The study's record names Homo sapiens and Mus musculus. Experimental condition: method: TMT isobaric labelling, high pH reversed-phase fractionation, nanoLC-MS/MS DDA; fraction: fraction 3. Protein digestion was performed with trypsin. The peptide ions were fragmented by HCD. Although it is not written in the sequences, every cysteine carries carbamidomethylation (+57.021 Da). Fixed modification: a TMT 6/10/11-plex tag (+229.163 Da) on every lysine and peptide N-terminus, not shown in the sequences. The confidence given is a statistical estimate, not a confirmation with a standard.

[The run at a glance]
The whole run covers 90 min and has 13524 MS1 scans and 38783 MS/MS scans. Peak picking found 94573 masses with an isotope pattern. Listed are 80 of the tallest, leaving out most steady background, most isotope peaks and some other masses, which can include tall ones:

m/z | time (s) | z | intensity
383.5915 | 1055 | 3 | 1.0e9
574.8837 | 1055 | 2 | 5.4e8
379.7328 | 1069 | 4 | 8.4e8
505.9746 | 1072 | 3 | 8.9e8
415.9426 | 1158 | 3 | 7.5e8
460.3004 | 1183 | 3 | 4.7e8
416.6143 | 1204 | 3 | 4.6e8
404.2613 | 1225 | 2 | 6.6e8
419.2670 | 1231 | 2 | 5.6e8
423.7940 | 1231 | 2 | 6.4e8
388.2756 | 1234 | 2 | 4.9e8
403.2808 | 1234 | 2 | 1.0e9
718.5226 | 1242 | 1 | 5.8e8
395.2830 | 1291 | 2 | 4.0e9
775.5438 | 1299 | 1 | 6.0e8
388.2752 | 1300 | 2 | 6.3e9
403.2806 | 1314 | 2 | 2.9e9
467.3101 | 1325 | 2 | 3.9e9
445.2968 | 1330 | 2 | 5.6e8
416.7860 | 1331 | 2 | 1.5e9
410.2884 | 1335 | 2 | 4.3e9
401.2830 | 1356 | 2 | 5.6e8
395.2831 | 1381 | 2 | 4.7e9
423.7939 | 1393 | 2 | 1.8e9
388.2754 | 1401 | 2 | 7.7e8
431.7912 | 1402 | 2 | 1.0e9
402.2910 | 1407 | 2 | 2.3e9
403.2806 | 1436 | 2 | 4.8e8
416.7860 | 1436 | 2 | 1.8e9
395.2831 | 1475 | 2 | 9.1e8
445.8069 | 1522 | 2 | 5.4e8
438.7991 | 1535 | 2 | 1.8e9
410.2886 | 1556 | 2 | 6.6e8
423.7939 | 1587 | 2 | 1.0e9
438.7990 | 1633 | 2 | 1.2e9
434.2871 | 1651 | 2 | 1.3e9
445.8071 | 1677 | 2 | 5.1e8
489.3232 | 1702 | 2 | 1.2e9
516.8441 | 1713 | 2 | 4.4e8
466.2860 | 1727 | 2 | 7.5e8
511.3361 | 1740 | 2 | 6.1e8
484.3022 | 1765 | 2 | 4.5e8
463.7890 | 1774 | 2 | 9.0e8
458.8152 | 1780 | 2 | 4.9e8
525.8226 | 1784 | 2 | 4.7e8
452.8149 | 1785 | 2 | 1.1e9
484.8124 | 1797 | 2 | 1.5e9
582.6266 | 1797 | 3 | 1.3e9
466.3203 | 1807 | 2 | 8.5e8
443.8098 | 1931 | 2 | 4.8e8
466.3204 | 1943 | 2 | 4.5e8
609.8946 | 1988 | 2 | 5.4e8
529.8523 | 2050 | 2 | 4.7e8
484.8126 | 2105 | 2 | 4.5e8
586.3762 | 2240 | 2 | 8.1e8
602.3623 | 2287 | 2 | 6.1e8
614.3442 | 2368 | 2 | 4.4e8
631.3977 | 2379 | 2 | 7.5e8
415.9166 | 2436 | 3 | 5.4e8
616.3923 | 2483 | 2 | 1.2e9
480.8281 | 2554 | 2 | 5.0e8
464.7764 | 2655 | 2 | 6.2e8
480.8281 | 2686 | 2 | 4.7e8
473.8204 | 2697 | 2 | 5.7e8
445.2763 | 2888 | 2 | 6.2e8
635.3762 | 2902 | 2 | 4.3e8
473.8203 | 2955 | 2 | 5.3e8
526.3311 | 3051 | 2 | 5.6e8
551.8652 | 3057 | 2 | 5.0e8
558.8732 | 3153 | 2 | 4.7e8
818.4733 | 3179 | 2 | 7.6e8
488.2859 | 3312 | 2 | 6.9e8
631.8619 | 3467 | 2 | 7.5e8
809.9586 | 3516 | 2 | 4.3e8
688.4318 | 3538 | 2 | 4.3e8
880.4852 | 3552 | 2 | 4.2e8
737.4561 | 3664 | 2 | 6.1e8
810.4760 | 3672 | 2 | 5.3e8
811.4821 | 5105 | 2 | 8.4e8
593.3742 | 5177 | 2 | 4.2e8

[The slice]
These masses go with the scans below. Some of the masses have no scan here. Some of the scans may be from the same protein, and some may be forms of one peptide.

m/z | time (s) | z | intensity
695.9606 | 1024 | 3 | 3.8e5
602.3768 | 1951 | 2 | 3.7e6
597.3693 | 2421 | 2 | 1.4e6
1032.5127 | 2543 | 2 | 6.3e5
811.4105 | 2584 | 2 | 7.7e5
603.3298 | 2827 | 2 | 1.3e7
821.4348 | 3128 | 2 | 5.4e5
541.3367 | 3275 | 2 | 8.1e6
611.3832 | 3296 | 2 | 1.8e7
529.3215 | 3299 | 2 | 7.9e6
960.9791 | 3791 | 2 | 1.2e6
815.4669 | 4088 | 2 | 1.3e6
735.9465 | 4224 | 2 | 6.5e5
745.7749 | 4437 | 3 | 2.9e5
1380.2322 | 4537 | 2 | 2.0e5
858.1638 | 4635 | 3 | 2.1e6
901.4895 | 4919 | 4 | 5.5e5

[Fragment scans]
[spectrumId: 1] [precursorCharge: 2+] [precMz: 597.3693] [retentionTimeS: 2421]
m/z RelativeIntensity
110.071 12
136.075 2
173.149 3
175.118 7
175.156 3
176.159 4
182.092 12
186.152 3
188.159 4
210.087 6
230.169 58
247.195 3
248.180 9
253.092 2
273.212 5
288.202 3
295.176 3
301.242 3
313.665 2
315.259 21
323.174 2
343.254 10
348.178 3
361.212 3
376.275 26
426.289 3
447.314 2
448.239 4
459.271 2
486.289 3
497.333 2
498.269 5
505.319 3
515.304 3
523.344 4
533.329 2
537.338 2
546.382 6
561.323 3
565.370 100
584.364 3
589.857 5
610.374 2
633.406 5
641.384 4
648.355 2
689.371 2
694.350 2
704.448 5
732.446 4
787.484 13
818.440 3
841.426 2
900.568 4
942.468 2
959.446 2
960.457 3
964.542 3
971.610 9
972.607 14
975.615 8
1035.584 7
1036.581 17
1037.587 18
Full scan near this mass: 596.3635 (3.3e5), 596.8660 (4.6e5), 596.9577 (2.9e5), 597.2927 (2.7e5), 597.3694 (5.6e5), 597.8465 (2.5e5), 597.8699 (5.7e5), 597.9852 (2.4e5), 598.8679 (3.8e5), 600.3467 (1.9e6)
Peaks accounted for: y1 = 376.275, y3 = 546.382, y4 = 633.406, y5 = 704.448, b1 = 343.254, b3 = 561.323, b4 = 648.355, y6-CH4SO = 787.484, b2-CH4SO = 426.289, b5-CH4SO = 641.384, a1 = 315.259, a3 = 533.329, precursor-CH4SO^2 = 565.370, whole tag = 230.169
Assignment: IM[Oxidation]ASGIK, probability 0.99

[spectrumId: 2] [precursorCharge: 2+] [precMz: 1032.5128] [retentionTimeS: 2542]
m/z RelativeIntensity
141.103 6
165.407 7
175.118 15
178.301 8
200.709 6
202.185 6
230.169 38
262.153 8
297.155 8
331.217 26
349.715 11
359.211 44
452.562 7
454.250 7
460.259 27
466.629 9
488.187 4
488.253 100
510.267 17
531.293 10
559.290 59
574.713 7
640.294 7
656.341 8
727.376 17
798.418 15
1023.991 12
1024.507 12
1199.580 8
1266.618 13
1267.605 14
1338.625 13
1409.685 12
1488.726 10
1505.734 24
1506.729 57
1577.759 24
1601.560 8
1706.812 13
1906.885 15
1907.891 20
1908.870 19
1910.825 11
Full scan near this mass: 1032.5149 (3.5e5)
Peaks accounted for: y1 = 175.118, y2 = 262.153, y4 = 510.267, y9 = 1024.507, y12 = 1266.618, y15 = 1505.734, b1 = 359.211, b2 = 488.253, b3 = 559.290, b4 = 656.341, b5 = 727.376, b6 = 798.418, y15-NH3 = 1488.726, a1 = 331.217, a2 = 460.259, a3 = 531.293, precursor-NH3^2 = 1023.991, PAAG internal = 297.155, whole tag = 230.169
Assignment: EEAPAAGGQSAVQETFSR, probability 0.99

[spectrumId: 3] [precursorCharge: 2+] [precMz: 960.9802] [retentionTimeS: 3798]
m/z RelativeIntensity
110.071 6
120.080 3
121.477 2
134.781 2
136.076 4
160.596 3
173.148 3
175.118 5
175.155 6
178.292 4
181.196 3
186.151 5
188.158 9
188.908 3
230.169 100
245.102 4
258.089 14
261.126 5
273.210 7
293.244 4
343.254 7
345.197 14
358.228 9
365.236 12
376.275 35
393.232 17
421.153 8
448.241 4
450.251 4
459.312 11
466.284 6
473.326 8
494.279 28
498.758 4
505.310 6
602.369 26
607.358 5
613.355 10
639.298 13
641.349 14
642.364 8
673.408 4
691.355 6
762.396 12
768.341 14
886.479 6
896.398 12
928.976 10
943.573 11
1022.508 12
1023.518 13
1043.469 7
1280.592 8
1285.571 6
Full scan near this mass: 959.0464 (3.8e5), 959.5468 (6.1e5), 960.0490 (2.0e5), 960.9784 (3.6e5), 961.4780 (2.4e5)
Peaks accounted for: y1 = 376.275, b1 = 345.197, b3 = 639.298, b4 = 768.341, b5 = 896.398, b6 = 1043.469, b8 = 1285.571, y2-CH4SO = 459.312, a2 = 448.241, precursor-CH4SO^2 = 928.976, imm(F) = 120.080, imm(Y) = 136.076, whole tag = 230.169
Assignment: DMYEQFQNIM[Oxidation]K, probability 0.90; else YTFPCPYCPEK picked at isotope +1, probability 0.05
Another sequence also explains some of the peaks.

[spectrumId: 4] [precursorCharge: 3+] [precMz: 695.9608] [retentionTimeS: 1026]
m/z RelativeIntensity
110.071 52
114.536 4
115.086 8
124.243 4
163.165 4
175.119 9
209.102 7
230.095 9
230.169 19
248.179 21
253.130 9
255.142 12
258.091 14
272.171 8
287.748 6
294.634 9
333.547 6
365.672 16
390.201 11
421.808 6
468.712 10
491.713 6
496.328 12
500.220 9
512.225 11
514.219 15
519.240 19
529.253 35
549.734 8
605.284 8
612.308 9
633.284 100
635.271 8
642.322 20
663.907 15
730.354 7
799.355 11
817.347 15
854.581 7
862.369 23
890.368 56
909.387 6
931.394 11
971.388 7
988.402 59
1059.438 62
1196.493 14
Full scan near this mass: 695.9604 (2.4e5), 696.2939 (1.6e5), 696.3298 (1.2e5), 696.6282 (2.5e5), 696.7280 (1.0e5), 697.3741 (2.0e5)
Peaks accounted for: y1 = 175.119, y2 = 272.171, y4 = 529.253, y6 = 817.347, y7 = 931.394, y8 = 988.402, y9 = 1059.438, y10 = 1196.493, b1 = 390.201, b2 = 519.240, b3 = 633.284, b5 = 890.368, b6^2 = 514.219, b7^2 = 549.734, b9^2 = 635.271, y2-NH3 = 255.142, y4-NH3 = 512.225, y8-NH3 = 971.388, a3 = 605.284, a5 = 862.369, HA internal = 209.102, PC-CO internal = 230.095, PC internal = 258.091, imm(H) = 110.071, whole tag = 230.169
Assignment: CENPCHAGNCQPCPR, probability 0.99

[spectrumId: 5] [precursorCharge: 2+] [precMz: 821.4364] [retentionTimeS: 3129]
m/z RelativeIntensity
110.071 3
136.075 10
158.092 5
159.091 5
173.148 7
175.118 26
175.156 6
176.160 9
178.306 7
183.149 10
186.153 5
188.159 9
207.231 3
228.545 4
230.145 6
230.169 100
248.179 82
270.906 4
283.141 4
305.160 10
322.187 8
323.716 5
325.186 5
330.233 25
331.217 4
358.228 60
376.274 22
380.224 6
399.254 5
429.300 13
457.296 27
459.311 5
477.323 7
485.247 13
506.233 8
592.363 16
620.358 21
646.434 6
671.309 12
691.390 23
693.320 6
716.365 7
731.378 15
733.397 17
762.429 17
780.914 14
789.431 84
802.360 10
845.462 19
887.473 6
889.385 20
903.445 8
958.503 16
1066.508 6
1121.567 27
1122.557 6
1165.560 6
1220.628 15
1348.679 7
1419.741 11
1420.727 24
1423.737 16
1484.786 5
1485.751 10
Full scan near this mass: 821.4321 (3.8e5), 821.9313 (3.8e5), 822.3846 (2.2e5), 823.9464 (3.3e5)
Peaks accounted for: y1 = 175.118, y2 = 322.187, y6 = 733.397, b1 = 358.228, b2 = 457.296, b3 = 620.358, b4 = 691.390, b5 = 762.429, y1-NH3 = 158.092, y2-NH3 = 305.160, y4-NH3 = 506.233, y6-NH3 = 716.365, y8-CH4SO = 887.473, y9-CH4SO = 958.503, y10-CH4SO = 1121.567, a1 = 330.233, a2 = 429.300, a3 = 592.363, precursor-CH4SO^2 = 789.431, PIN internal = 325.186, imm(Y) = 136.075, whole tag = 230.169
Assignment: QVYAAM[Oxidation]PINSFR, probability 0.99

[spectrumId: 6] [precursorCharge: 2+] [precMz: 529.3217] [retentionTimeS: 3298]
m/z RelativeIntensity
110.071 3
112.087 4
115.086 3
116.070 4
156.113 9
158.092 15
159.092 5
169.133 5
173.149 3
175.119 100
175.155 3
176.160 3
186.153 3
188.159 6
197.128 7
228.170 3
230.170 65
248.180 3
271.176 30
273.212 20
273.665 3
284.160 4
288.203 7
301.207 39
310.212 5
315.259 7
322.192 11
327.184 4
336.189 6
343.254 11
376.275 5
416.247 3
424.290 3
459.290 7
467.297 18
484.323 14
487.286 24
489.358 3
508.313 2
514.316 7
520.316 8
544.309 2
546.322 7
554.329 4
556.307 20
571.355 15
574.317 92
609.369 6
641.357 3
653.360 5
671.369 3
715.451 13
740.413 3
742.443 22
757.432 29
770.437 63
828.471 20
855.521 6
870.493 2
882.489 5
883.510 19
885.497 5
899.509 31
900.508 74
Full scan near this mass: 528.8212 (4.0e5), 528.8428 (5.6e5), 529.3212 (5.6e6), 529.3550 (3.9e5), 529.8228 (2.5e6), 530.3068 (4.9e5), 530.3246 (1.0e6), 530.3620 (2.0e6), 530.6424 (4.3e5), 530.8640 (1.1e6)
Peaks accounted for: y1 = 175.119, y2 = 288.203, y4 = 484.323, y5 = 571.355, y6 = 757.432, b1 = 301.207, b2 = 487.286, b3 = 574.317, b4 = 671.369, b5 = 770.437, y1-NH3 = 158.092, y2-NH3 = 271.176, y4-NH3 = 467.297, y5-NH3 = 554.329, y6-NH3 = 740.413, b3-H2O = 556.307, b4-H2O = 653.360, a1 = 273.212, a2 = 459.290, a3 = 546.322, a5 = 742.443, precursor-H2O^2 = 520.316, PV-CO internal = 169.133, PV internal = 197.128, SPV internal = 284.160, PVL internal = 310.212, imm(R-NH3) = 112.087, imm(W) = 159.092, whole tag = 230.170
Assignment: AWSPVLR, probability 0.99

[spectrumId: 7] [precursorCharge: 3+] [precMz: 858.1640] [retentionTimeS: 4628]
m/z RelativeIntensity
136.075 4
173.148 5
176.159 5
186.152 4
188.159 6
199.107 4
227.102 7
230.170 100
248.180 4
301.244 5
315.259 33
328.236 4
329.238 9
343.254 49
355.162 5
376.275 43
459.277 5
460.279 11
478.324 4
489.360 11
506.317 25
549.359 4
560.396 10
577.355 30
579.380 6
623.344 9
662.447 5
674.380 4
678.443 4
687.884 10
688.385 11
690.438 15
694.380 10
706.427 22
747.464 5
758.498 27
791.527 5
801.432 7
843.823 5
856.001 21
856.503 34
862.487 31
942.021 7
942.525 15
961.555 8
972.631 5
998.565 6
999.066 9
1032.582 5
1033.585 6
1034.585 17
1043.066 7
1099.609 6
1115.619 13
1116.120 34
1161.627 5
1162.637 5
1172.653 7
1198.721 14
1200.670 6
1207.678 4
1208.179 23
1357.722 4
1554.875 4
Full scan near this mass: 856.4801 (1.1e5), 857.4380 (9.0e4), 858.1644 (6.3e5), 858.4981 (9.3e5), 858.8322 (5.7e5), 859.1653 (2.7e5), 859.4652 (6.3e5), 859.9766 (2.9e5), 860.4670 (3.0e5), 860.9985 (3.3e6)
Peaks accounted for: y1 = 376.275, y2 = 489.360, y3 = 560.396, y5 = 758.498, y7 = 972.631, y9 = 1198.721, y11^2 = 706.427, y14^2 = 856.001, y16^2 = 942.021, y17^2 = 998.565, y19^2 = 1115.619, b1 = 343.254, b2 = 506.317, b3 = 577.355, b4 = 690.438, b5 = 747.464, b6 = 862.487, b7 = 961.555, b9 = 1161.627, b11^2 = 687.884, b11-NH3 = 1357.722, a1 = 315.259, a2 = 478.324, a3 = 549.359, a4 = 662.447, TP internal = 199.107, PE internal = 227.102, imm(Y) = 136.075, whole tag = 230.170, b11^2 isotope = 688.385, y14^2 isotope = 856.503, y16^2 isotope = 942.525, y17^2 isotope = 999.066, y19^2 isotope = 1116.120, b9 isotope = 1162.637
Assignment: IYAIGDVAEGRPELTPTAIK, probability 0.99

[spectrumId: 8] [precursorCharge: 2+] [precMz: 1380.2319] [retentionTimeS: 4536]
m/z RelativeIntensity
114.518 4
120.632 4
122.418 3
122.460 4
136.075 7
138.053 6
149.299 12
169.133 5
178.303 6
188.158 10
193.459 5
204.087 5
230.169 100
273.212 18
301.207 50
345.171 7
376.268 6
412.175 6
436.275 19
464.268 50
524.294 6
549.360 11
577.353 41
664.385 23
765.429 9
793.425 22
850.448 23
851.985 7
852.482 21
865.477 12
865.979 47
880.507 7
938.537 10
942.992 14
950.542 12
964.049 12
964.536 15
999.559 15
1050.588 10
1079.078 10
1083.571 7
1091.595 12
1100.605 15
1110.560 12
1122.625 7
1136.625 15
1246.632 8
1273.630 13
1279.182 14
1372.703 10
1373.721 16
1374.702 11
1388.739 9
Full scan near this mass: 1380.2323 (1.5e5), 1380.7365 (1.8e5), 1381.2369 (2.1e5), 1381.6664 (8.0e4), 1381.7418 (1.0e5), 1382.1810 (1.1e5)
Peaks accounted for: b1 = 301.207, b2 = 464.268, b3 = 577.353, b4 = 664.385, b5 = 793.425, b6 = 850.448, b8 = 1110.560, b9 = 1273.630, b10 = 1372.703, b11^2 = 865.477, b16-NH3^2 = 1091.595, a1 = 273.212, a2 = 436.275, a3 = 549.360, a5 = 765.429, PYYVK internal = 880.507, imm(Y) = 136.075, whole tag = 230.169
Assignment: AYLSEGPYYVKPVATTAVEGAD, probability 0.90

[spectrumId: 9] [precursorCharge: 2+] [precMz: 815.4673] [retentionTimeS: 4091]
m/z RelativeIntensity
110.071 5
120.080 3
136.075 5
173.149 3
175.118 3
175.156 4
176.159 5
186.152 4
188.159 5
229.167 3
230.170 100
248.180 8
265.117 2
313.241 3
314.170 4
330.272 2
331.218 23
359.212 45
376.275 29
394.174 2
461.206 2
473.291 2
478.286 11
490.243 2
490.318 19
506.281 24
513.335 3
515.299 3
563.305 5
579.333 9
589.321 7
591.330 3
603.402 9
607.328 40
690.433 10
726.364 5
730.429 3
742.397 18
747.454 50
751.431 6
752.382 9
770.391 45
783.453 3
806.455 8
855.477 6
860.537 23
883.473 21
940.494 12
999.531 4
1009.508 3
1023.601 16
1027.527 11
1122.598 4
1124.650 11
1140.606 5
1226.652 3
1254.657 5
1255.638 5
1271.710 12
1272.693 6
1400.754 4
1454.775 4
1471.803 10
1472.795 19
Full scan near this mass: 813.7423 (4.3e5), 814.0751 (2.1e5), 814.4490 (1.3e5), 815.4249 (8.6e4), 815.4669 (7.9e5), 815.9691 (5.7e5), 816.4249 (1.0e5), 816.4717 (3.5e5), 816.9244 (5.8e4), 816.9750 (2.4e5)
Peaks accounted for: y1 = 376.275, y2 = 490.318, y3 = 603.402, y4 = 690.433, y5 = 747.454, y6 = 860.537, y7 = 1023.601, y8 = 1124.650, y9 = 1271.710, b1 = 359.212, b2 = 506.281, b3 = 607.328, b4 = 770.391, b5 = 883.473, b6 = 940.494, b7 = 1027.527, b8 = 1140.606, b9 = 1254.657, y2-NH3 = 473.291, y5-NH3 = 730.429, b3-H2O = 589.321, b4-H2O = 752.382, b7-H2O = 1009.508, b8-H2O = 1122.598, a1 = 331.218, a2 = 478.286, a3 = 579.333, a4 = 742.397, a5 = 855.477, a7 = 999.531, a9 = 1226.652, precursor-H2O^2 = 806.455, TY internal = 265.117, imm(F) = 120.080, imm(Y) = 136.075, whole tag = 230.170
Assignment: EFTYIGSLNK, probability 0.99

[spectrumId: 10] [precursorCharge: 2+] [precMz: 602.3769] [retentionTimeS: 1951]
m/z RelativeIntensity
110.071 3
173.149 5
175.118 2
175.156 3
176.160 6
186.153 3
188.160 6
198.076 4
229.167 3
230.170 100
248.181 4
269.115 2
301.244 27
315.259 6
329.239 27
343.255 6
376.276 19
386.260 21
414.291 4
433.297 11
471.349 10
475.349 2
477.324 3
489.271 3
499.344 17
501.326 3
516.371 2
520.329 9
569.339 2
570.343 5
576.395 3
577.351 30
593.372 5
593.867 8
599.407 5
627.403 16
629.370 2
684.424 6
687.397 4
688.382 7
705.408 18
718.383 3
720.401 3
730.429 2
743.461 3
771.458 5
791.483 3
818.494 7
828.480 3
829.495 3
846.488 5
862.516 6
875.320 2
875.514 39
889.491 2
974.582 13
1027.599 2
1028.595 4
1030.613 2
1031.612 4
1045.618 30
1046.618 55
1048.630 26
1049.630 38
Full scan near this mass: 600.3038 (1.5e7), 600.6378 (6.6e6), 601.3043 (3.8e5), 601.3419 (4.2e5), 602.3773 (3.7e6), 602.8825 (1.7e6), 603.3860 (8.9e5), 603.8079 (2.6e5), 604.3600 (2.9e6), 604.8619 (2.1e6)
Peaks accounted for: y1 = 376.276, y2 = 433.297, y3 = 520.329, y4 = 577.351, y5 = 705.408, y6 = 818.494, y7 = 875.514, b1 = 329.239, b2 = 386.260, b3 = 499.344, b4 = 627.403, b5 = 684.424, b6 = 771.458, b7 = 828.480, y5-H2O = 687.397, y5-NH3 = 688.382, a1 = 301.244, a3 = 471.349, a4 = 599.407, a6 = 743.461, precursor-H2O^2 = 593.372, precursor-NH3^2 = 593.867, whole tag = 230.170
Assignment: VGLQGSGK, probability 0.99

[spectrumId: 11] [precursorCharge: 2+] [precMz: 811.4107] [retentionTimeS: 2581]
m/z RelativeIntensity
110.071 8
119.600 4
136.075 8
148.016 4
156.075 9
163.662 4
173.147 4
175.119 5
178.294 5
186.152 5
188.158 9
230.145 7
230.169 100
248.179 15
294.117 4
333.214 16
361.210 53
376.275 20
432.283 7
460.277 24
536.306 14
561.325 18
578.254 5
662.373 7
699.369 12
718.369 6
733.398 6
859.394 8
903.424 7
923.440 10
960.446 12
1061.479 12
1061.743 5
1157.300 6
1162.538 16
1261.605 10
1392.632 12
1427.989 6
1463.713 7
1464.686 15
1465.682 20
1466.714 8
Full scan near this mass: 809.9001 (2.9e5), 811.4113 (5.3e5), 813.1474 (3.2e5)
Peaks accounted for: y1 = 376.275, y2 = 536.306, y3 = 699.369, y4 = 859.394, y5 = 960.446, y6 = 1061.479, y7 = 1162.538, y8 = 1261.605, b1 = 361.210, b2 = 460.277, b3 = 561.325, b4 = 662.373, b6 = 923.440, a1 = 333.214, a2 = 432.283, imm(Y) = 136.075, whole tag = 230.169
Assignment: MVTTTCYCK, probability 0.99

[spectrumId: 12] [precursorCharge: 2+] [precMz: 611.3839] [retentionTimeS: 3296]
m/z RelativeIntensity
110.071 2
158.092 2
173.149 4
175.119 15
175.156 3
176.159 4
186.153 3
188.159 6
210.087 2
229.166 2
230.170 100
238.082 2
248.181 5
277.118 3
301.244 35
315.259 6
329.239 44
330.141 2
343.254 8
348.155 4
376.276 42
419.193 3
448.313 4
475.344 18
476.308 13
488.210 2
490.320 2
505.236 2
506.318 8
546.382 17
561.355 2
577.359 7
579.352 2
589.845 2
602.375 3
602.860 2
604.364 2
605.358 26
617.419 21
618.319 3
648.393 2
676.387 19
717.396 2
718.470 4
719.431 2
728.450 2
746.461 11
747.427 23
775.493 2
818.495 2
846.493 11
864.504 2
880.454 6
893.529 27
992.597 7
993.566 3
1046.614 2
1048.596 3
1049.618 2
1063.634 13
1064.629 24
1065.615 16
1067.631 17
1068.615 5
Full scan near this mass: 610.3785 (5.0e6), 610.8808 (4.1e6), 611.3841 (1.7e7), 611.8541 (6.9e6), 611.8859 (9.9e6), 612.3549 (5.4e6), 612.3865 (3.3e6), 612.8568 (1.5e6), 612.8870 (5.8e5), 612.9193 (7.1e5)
Peaks accounted for: y1 = 376.276, y2 = 475.344, y3 = 546.382, y4 = 617.419, y5 = 746.461, y6 = 893.529, b1 = 329.239, b2 = 476.308, b4 = 676.387, b5 = 747.427, b6 = 846.493, y5-H2O = 728.450, a1 = 301.244, a2 = 448.313, a3 = 577.359, a4 = 648.393, a5 = 719.431, a6 = 818.495, precursor-H2O^2 = 602.375, FE internal = 277.118, FEA internal = 348.155, FEAA internal = 419.193, whole tag = 230.170
Assignment: VFEAAVK, probability 0.99
Further peaks fit a co-eluting peptide: LYVIGTGDR, 2+, precursor 611.85. Ions: y1 = 175.119, y5 = 505.236, b2 = 506.318, y6 = 618.319, b4 = 718.470, b5 = 775.493, y8 = 880.454

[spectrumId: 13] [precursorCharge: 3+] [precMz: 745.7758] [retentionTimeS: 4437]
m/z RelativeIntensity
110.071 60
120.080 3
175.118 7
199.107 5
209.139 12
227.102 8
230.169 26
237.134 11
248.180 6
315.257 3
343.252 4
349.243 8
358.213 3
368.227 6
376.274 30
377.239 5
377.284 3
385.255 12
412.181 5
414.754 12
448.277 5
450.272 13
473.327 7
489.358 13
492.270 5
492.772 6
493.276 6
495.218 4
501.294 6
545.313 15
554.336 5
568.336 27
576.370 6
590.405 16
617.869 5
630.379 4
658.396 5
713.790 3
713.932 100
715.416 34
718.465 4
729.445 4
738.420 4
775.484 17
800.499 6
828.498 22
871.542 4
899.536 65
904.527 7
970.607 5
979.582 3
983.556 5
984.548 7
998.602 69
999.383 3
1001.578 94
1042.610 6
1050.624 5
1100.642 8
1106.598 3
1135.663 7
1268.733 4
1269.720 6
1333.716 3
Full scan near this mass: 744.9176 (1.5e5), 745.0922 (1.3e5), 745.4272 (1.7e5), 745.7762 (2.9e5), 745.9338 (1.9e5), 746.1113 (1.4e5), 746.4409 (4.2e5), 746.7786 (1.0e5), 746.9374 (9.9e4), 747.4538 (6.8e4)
Peaks accounted for: y1 = 376.274, y2 = 489.358, y3 = 590.405, y4 = 718.465, y5 = 775.484, y6 = 904.527, y7 = 1001.578, y7^2 = 501.294, y8 = 1100.642, b1 = 343.252, b3 = 545.313, b4 = 658.396, b5 = 715.416, b6 = 828.498, b7 = 899.536, b8 = 998.602, b9 = 1135.663, b9^2 = 568.336, b10^2 = 617.869, y7-NH3 = 984.548, a1 = 315.257, a7 = 871.542, a8 = 970.607, PE-CO internal = 199.107, VH-CO internal = 209.139, PE internal = 227.102, VH internal = 237.134, PEGQ internal = 412.181, imm(H) = 110.071, whole tag = 230.169
Assignment: ISDLGLAVHVPEGQTIK, probability 0.99

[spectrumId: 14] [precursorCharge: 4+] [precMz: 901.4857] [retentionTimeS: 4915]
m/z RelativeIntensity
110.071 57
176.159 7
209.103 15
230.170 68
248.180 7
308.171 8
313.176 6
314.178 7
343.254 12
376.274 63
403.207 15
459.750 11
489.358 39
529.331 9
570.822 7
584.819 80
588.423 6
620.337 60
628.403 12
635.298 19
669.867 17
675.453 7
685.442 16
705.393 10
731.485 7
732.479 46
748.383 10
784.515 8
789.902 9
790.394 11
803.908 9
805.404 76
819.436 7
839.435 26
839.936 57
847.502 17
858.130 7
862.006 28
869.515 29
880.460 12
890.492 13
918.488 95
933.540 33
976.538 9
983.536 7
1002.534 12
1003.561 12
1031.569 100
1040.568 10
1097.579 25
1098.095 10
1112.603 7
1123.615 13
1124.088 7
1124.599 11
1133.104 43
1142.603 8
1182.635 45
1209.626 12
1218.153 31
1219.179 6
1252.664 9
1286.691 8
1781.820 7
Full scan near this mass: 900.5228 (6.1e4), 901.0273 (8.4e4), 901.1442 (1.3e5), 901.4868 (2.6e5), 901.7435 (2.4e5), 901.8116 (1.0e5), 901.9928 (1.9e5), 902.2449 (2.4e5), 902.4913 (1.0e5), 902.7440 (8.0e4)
Peaks accounted for: y1 = 376.274, y2 = 489.358, y3 = 588.423, y4 = 675.453, y5 = 732.479, y6 = 847.502, y7 = 976.538, y8 = 1123.615, y9 = 1252.664, y11^2 = 862.006, y13^2 = 983.536, y14^2 = 1040.568, y15^2 = 1097.579, y16^2 = 1133.104, y17^2 = 1182.635, y18^2 = 1218.153, y19^2 = 1286.691, y19^3 = 858.130, b4 = 635.298, b5 = 748.383, b6 = 805.404, b7 = 918.488, b8 = 1031.569, b9^2 = 584.819, b10^2 = 620.337, b11^2 = 669.867, b12^2 = 705.393, b14^2 = 819.436, y16-H2O^2 = 1124.088, y16-NH3^2 = 1124.599, y18-NH3^2 = 1209.626, a7 = 890.492, HA internal = 209.103, HAV internal = 308.171, imm(H) = 110.071, whole tag = 230.170
Assignment: SCGTIGLIHAVANNQDKLEFEDGSVLK, probability 0.90

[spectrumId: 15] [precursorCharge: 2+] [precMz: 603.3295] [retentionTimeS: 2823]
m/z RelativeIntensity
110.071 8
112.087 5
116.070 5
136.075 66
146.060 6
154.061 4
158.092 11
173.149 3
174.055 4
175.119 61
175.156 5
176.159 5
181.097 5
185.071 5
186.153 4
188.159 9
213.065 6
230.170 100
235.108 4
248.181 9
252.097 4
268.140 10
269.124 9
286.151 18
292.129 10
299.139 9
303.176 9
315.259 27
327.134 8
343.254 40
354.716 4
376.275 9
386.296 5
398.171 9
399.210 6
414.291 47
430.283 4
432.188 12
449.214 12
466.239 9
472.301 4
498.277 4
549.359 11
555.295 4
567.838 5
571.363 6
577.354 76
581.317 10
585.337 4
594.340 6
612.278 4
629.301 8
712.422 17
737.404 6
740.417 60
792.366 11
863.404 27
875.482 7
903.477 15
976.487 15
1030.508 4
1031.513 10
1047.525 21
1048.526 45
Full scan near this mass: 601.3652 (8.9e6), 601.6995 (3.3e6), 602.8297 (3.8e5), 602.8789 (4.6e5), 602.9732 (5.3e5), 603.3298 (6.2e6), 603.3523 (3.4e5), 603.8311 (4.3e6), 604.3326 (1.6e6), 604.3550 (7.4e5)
Peaks accounted for: y1 = 175.119, y2 = 303.176, y3 = 466.239, y4 = 629.301, y5 = 792.366, y6 = 863.404, b1 = 343.254, b2 = 414.291, b3 = 577.354, b4 = 740.417, b5 = 903.477, y1-NH3 = 158.092, y2-NH3 = 286.151, y3-NH3 = 449.214, y4-NH3 = 612.278, a1 = 315.259, a2 = 386.296, a3 = 549.359, a4 = 712.422, a5 = 875.482, AY internal = 235.108, YQ internal = 292.129, YY-CO internal = 299.139, YY internal = 327.134, AYY internal = 398.171, imm(R-NH3) = 112.087, imm(Y) = 136.075, whole tag = 230.170
Assignment: LAYYYQR, probability 0.99

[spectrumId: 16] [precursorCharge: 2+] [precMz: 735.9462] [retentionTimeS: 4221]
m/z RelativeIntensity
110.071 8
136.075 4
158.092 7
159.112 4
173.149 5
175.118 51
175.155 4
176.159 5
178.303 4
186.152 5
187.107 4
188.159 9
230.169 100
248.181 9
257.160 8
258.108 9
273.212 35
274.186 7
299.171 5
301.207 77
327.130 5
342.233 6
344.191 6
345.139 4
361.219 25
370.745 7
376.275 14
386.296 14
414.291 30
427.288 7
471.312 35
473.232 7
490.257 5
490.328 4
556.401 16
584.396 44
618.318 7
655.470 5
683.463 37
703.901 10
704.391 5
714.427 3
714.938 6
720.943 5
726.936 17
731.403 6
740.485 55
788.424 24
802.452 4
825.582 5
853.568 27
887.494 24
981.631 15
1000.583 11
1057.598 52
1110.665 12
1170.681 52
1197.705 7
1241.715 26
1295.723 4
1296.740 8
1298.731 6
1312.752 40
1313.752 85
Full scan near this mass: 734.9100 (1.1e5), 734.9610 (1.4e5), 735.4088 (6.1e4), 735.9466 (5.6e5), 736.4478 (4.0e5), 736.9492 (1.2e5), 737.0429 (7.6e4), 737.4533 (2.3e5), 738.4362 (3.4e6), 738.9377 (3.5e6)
Peaks accounted for: y1 = 175.118, y2 = 274.186, y3 = 361.219, y4 = 490.257, y5 = 618.318, y6 = 731.403, y7 = 788.424, y8 = 887.494, y9 = 1000.583, y10 = 1057.598, y11 = 1170.681, b1 = 301.207, b2 = 414.291, b3 = 471.312, b4 = 584.396, b5 = 683.463, b6 = 740.485, b7 = 853.568, b8 = 981.631, b9 = 1110.665, b10 = 1197.705, y1-NH3 = 158.092, y2-NH3 = 257.160, y3-NH3 = 344.191, y4-NH3 = 473.232, a1 = 273.212, a2 = 386.296, a4 = 556.401, a5 = 655.470, precursor-H2O^2 = 726.936, SV-CO internal = 159.112, SV internal = 187.107, QE internal = 258.108, GLQ internal = 299.171, QES-H2O internal = 327.130, QES internal = 345.139, whole tag = 230.169
Assignment: ALGLVGLQESVR, probability 0.99

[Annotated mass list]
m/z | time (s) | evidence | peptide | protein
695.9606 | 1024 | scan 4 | CENPCHAGNCQPCPR | Nfxl1
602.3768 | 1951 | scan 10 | VGLQGSGK | Srp54
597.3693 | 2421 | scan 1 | IM[Oxidation]ASGIK | Prdm2
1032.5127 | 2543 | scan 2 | EEAPAAGGQSAVQETFSR | Prdm2
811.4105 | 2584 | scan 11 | MVTTTCYCK | Nfxl1
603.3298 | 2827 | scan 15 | LAYYYQR | Srp54
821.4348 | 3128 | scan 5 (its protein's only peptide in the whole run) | QVYAAM[Oxidation]PINSFR | Znf148 (rests on one peptide)
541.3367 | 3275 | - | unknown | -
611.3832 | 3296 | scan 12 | VFEAAVK | Bace1
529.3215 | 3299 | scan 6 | AWSPVLR | Eif2b5
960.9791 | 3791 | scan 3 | DMYEQFQNIM[Oxidation]K | Srp54
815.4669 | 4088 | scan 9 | EFTYIGSLNK | Prdm2
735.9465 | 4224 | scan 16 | ALGLVGLQESVR | Emc1
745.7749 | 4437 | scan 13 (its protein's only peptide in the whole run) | ISDLGLAVHVPEGQTIK | Grk6 (rests on one peptide)
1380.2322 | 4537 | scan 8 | AYLSEGPYYVKPVATTAVEGAD | Psmd5
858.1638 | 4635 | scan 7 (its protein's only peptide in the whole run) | IYAIGDVAEGRPELTPTAIK | Txnrd2 (rests on one peptide)
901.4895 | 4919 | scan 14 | SCGTIGLIHAVANNQDKLEFEDGSVLK | Uchl1

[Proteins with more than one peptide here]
- Scans 1, 2 and 9: 3 peptides of PR domain zinc finger protein 2 (Prdm2, A2A7B5). These scans cover residues 1107-1124, 1266-1272 and 1454-1463 of its 1709 residues.
- Scans 3, 10 and 15: 3 peptides of Signal recognition particle subunit SRP54 (Srp54, P14576). These scans cover residues 107-114, 121-127 and 331-341 of its 504 residues.
- Scans 4 and 11: 2 peptides of Nuclear transcription factor, X-box binding-like 1 (Nfxl1, E9Q8I7). These scans cover residues 291-299 and 330-344 of its 918 residues.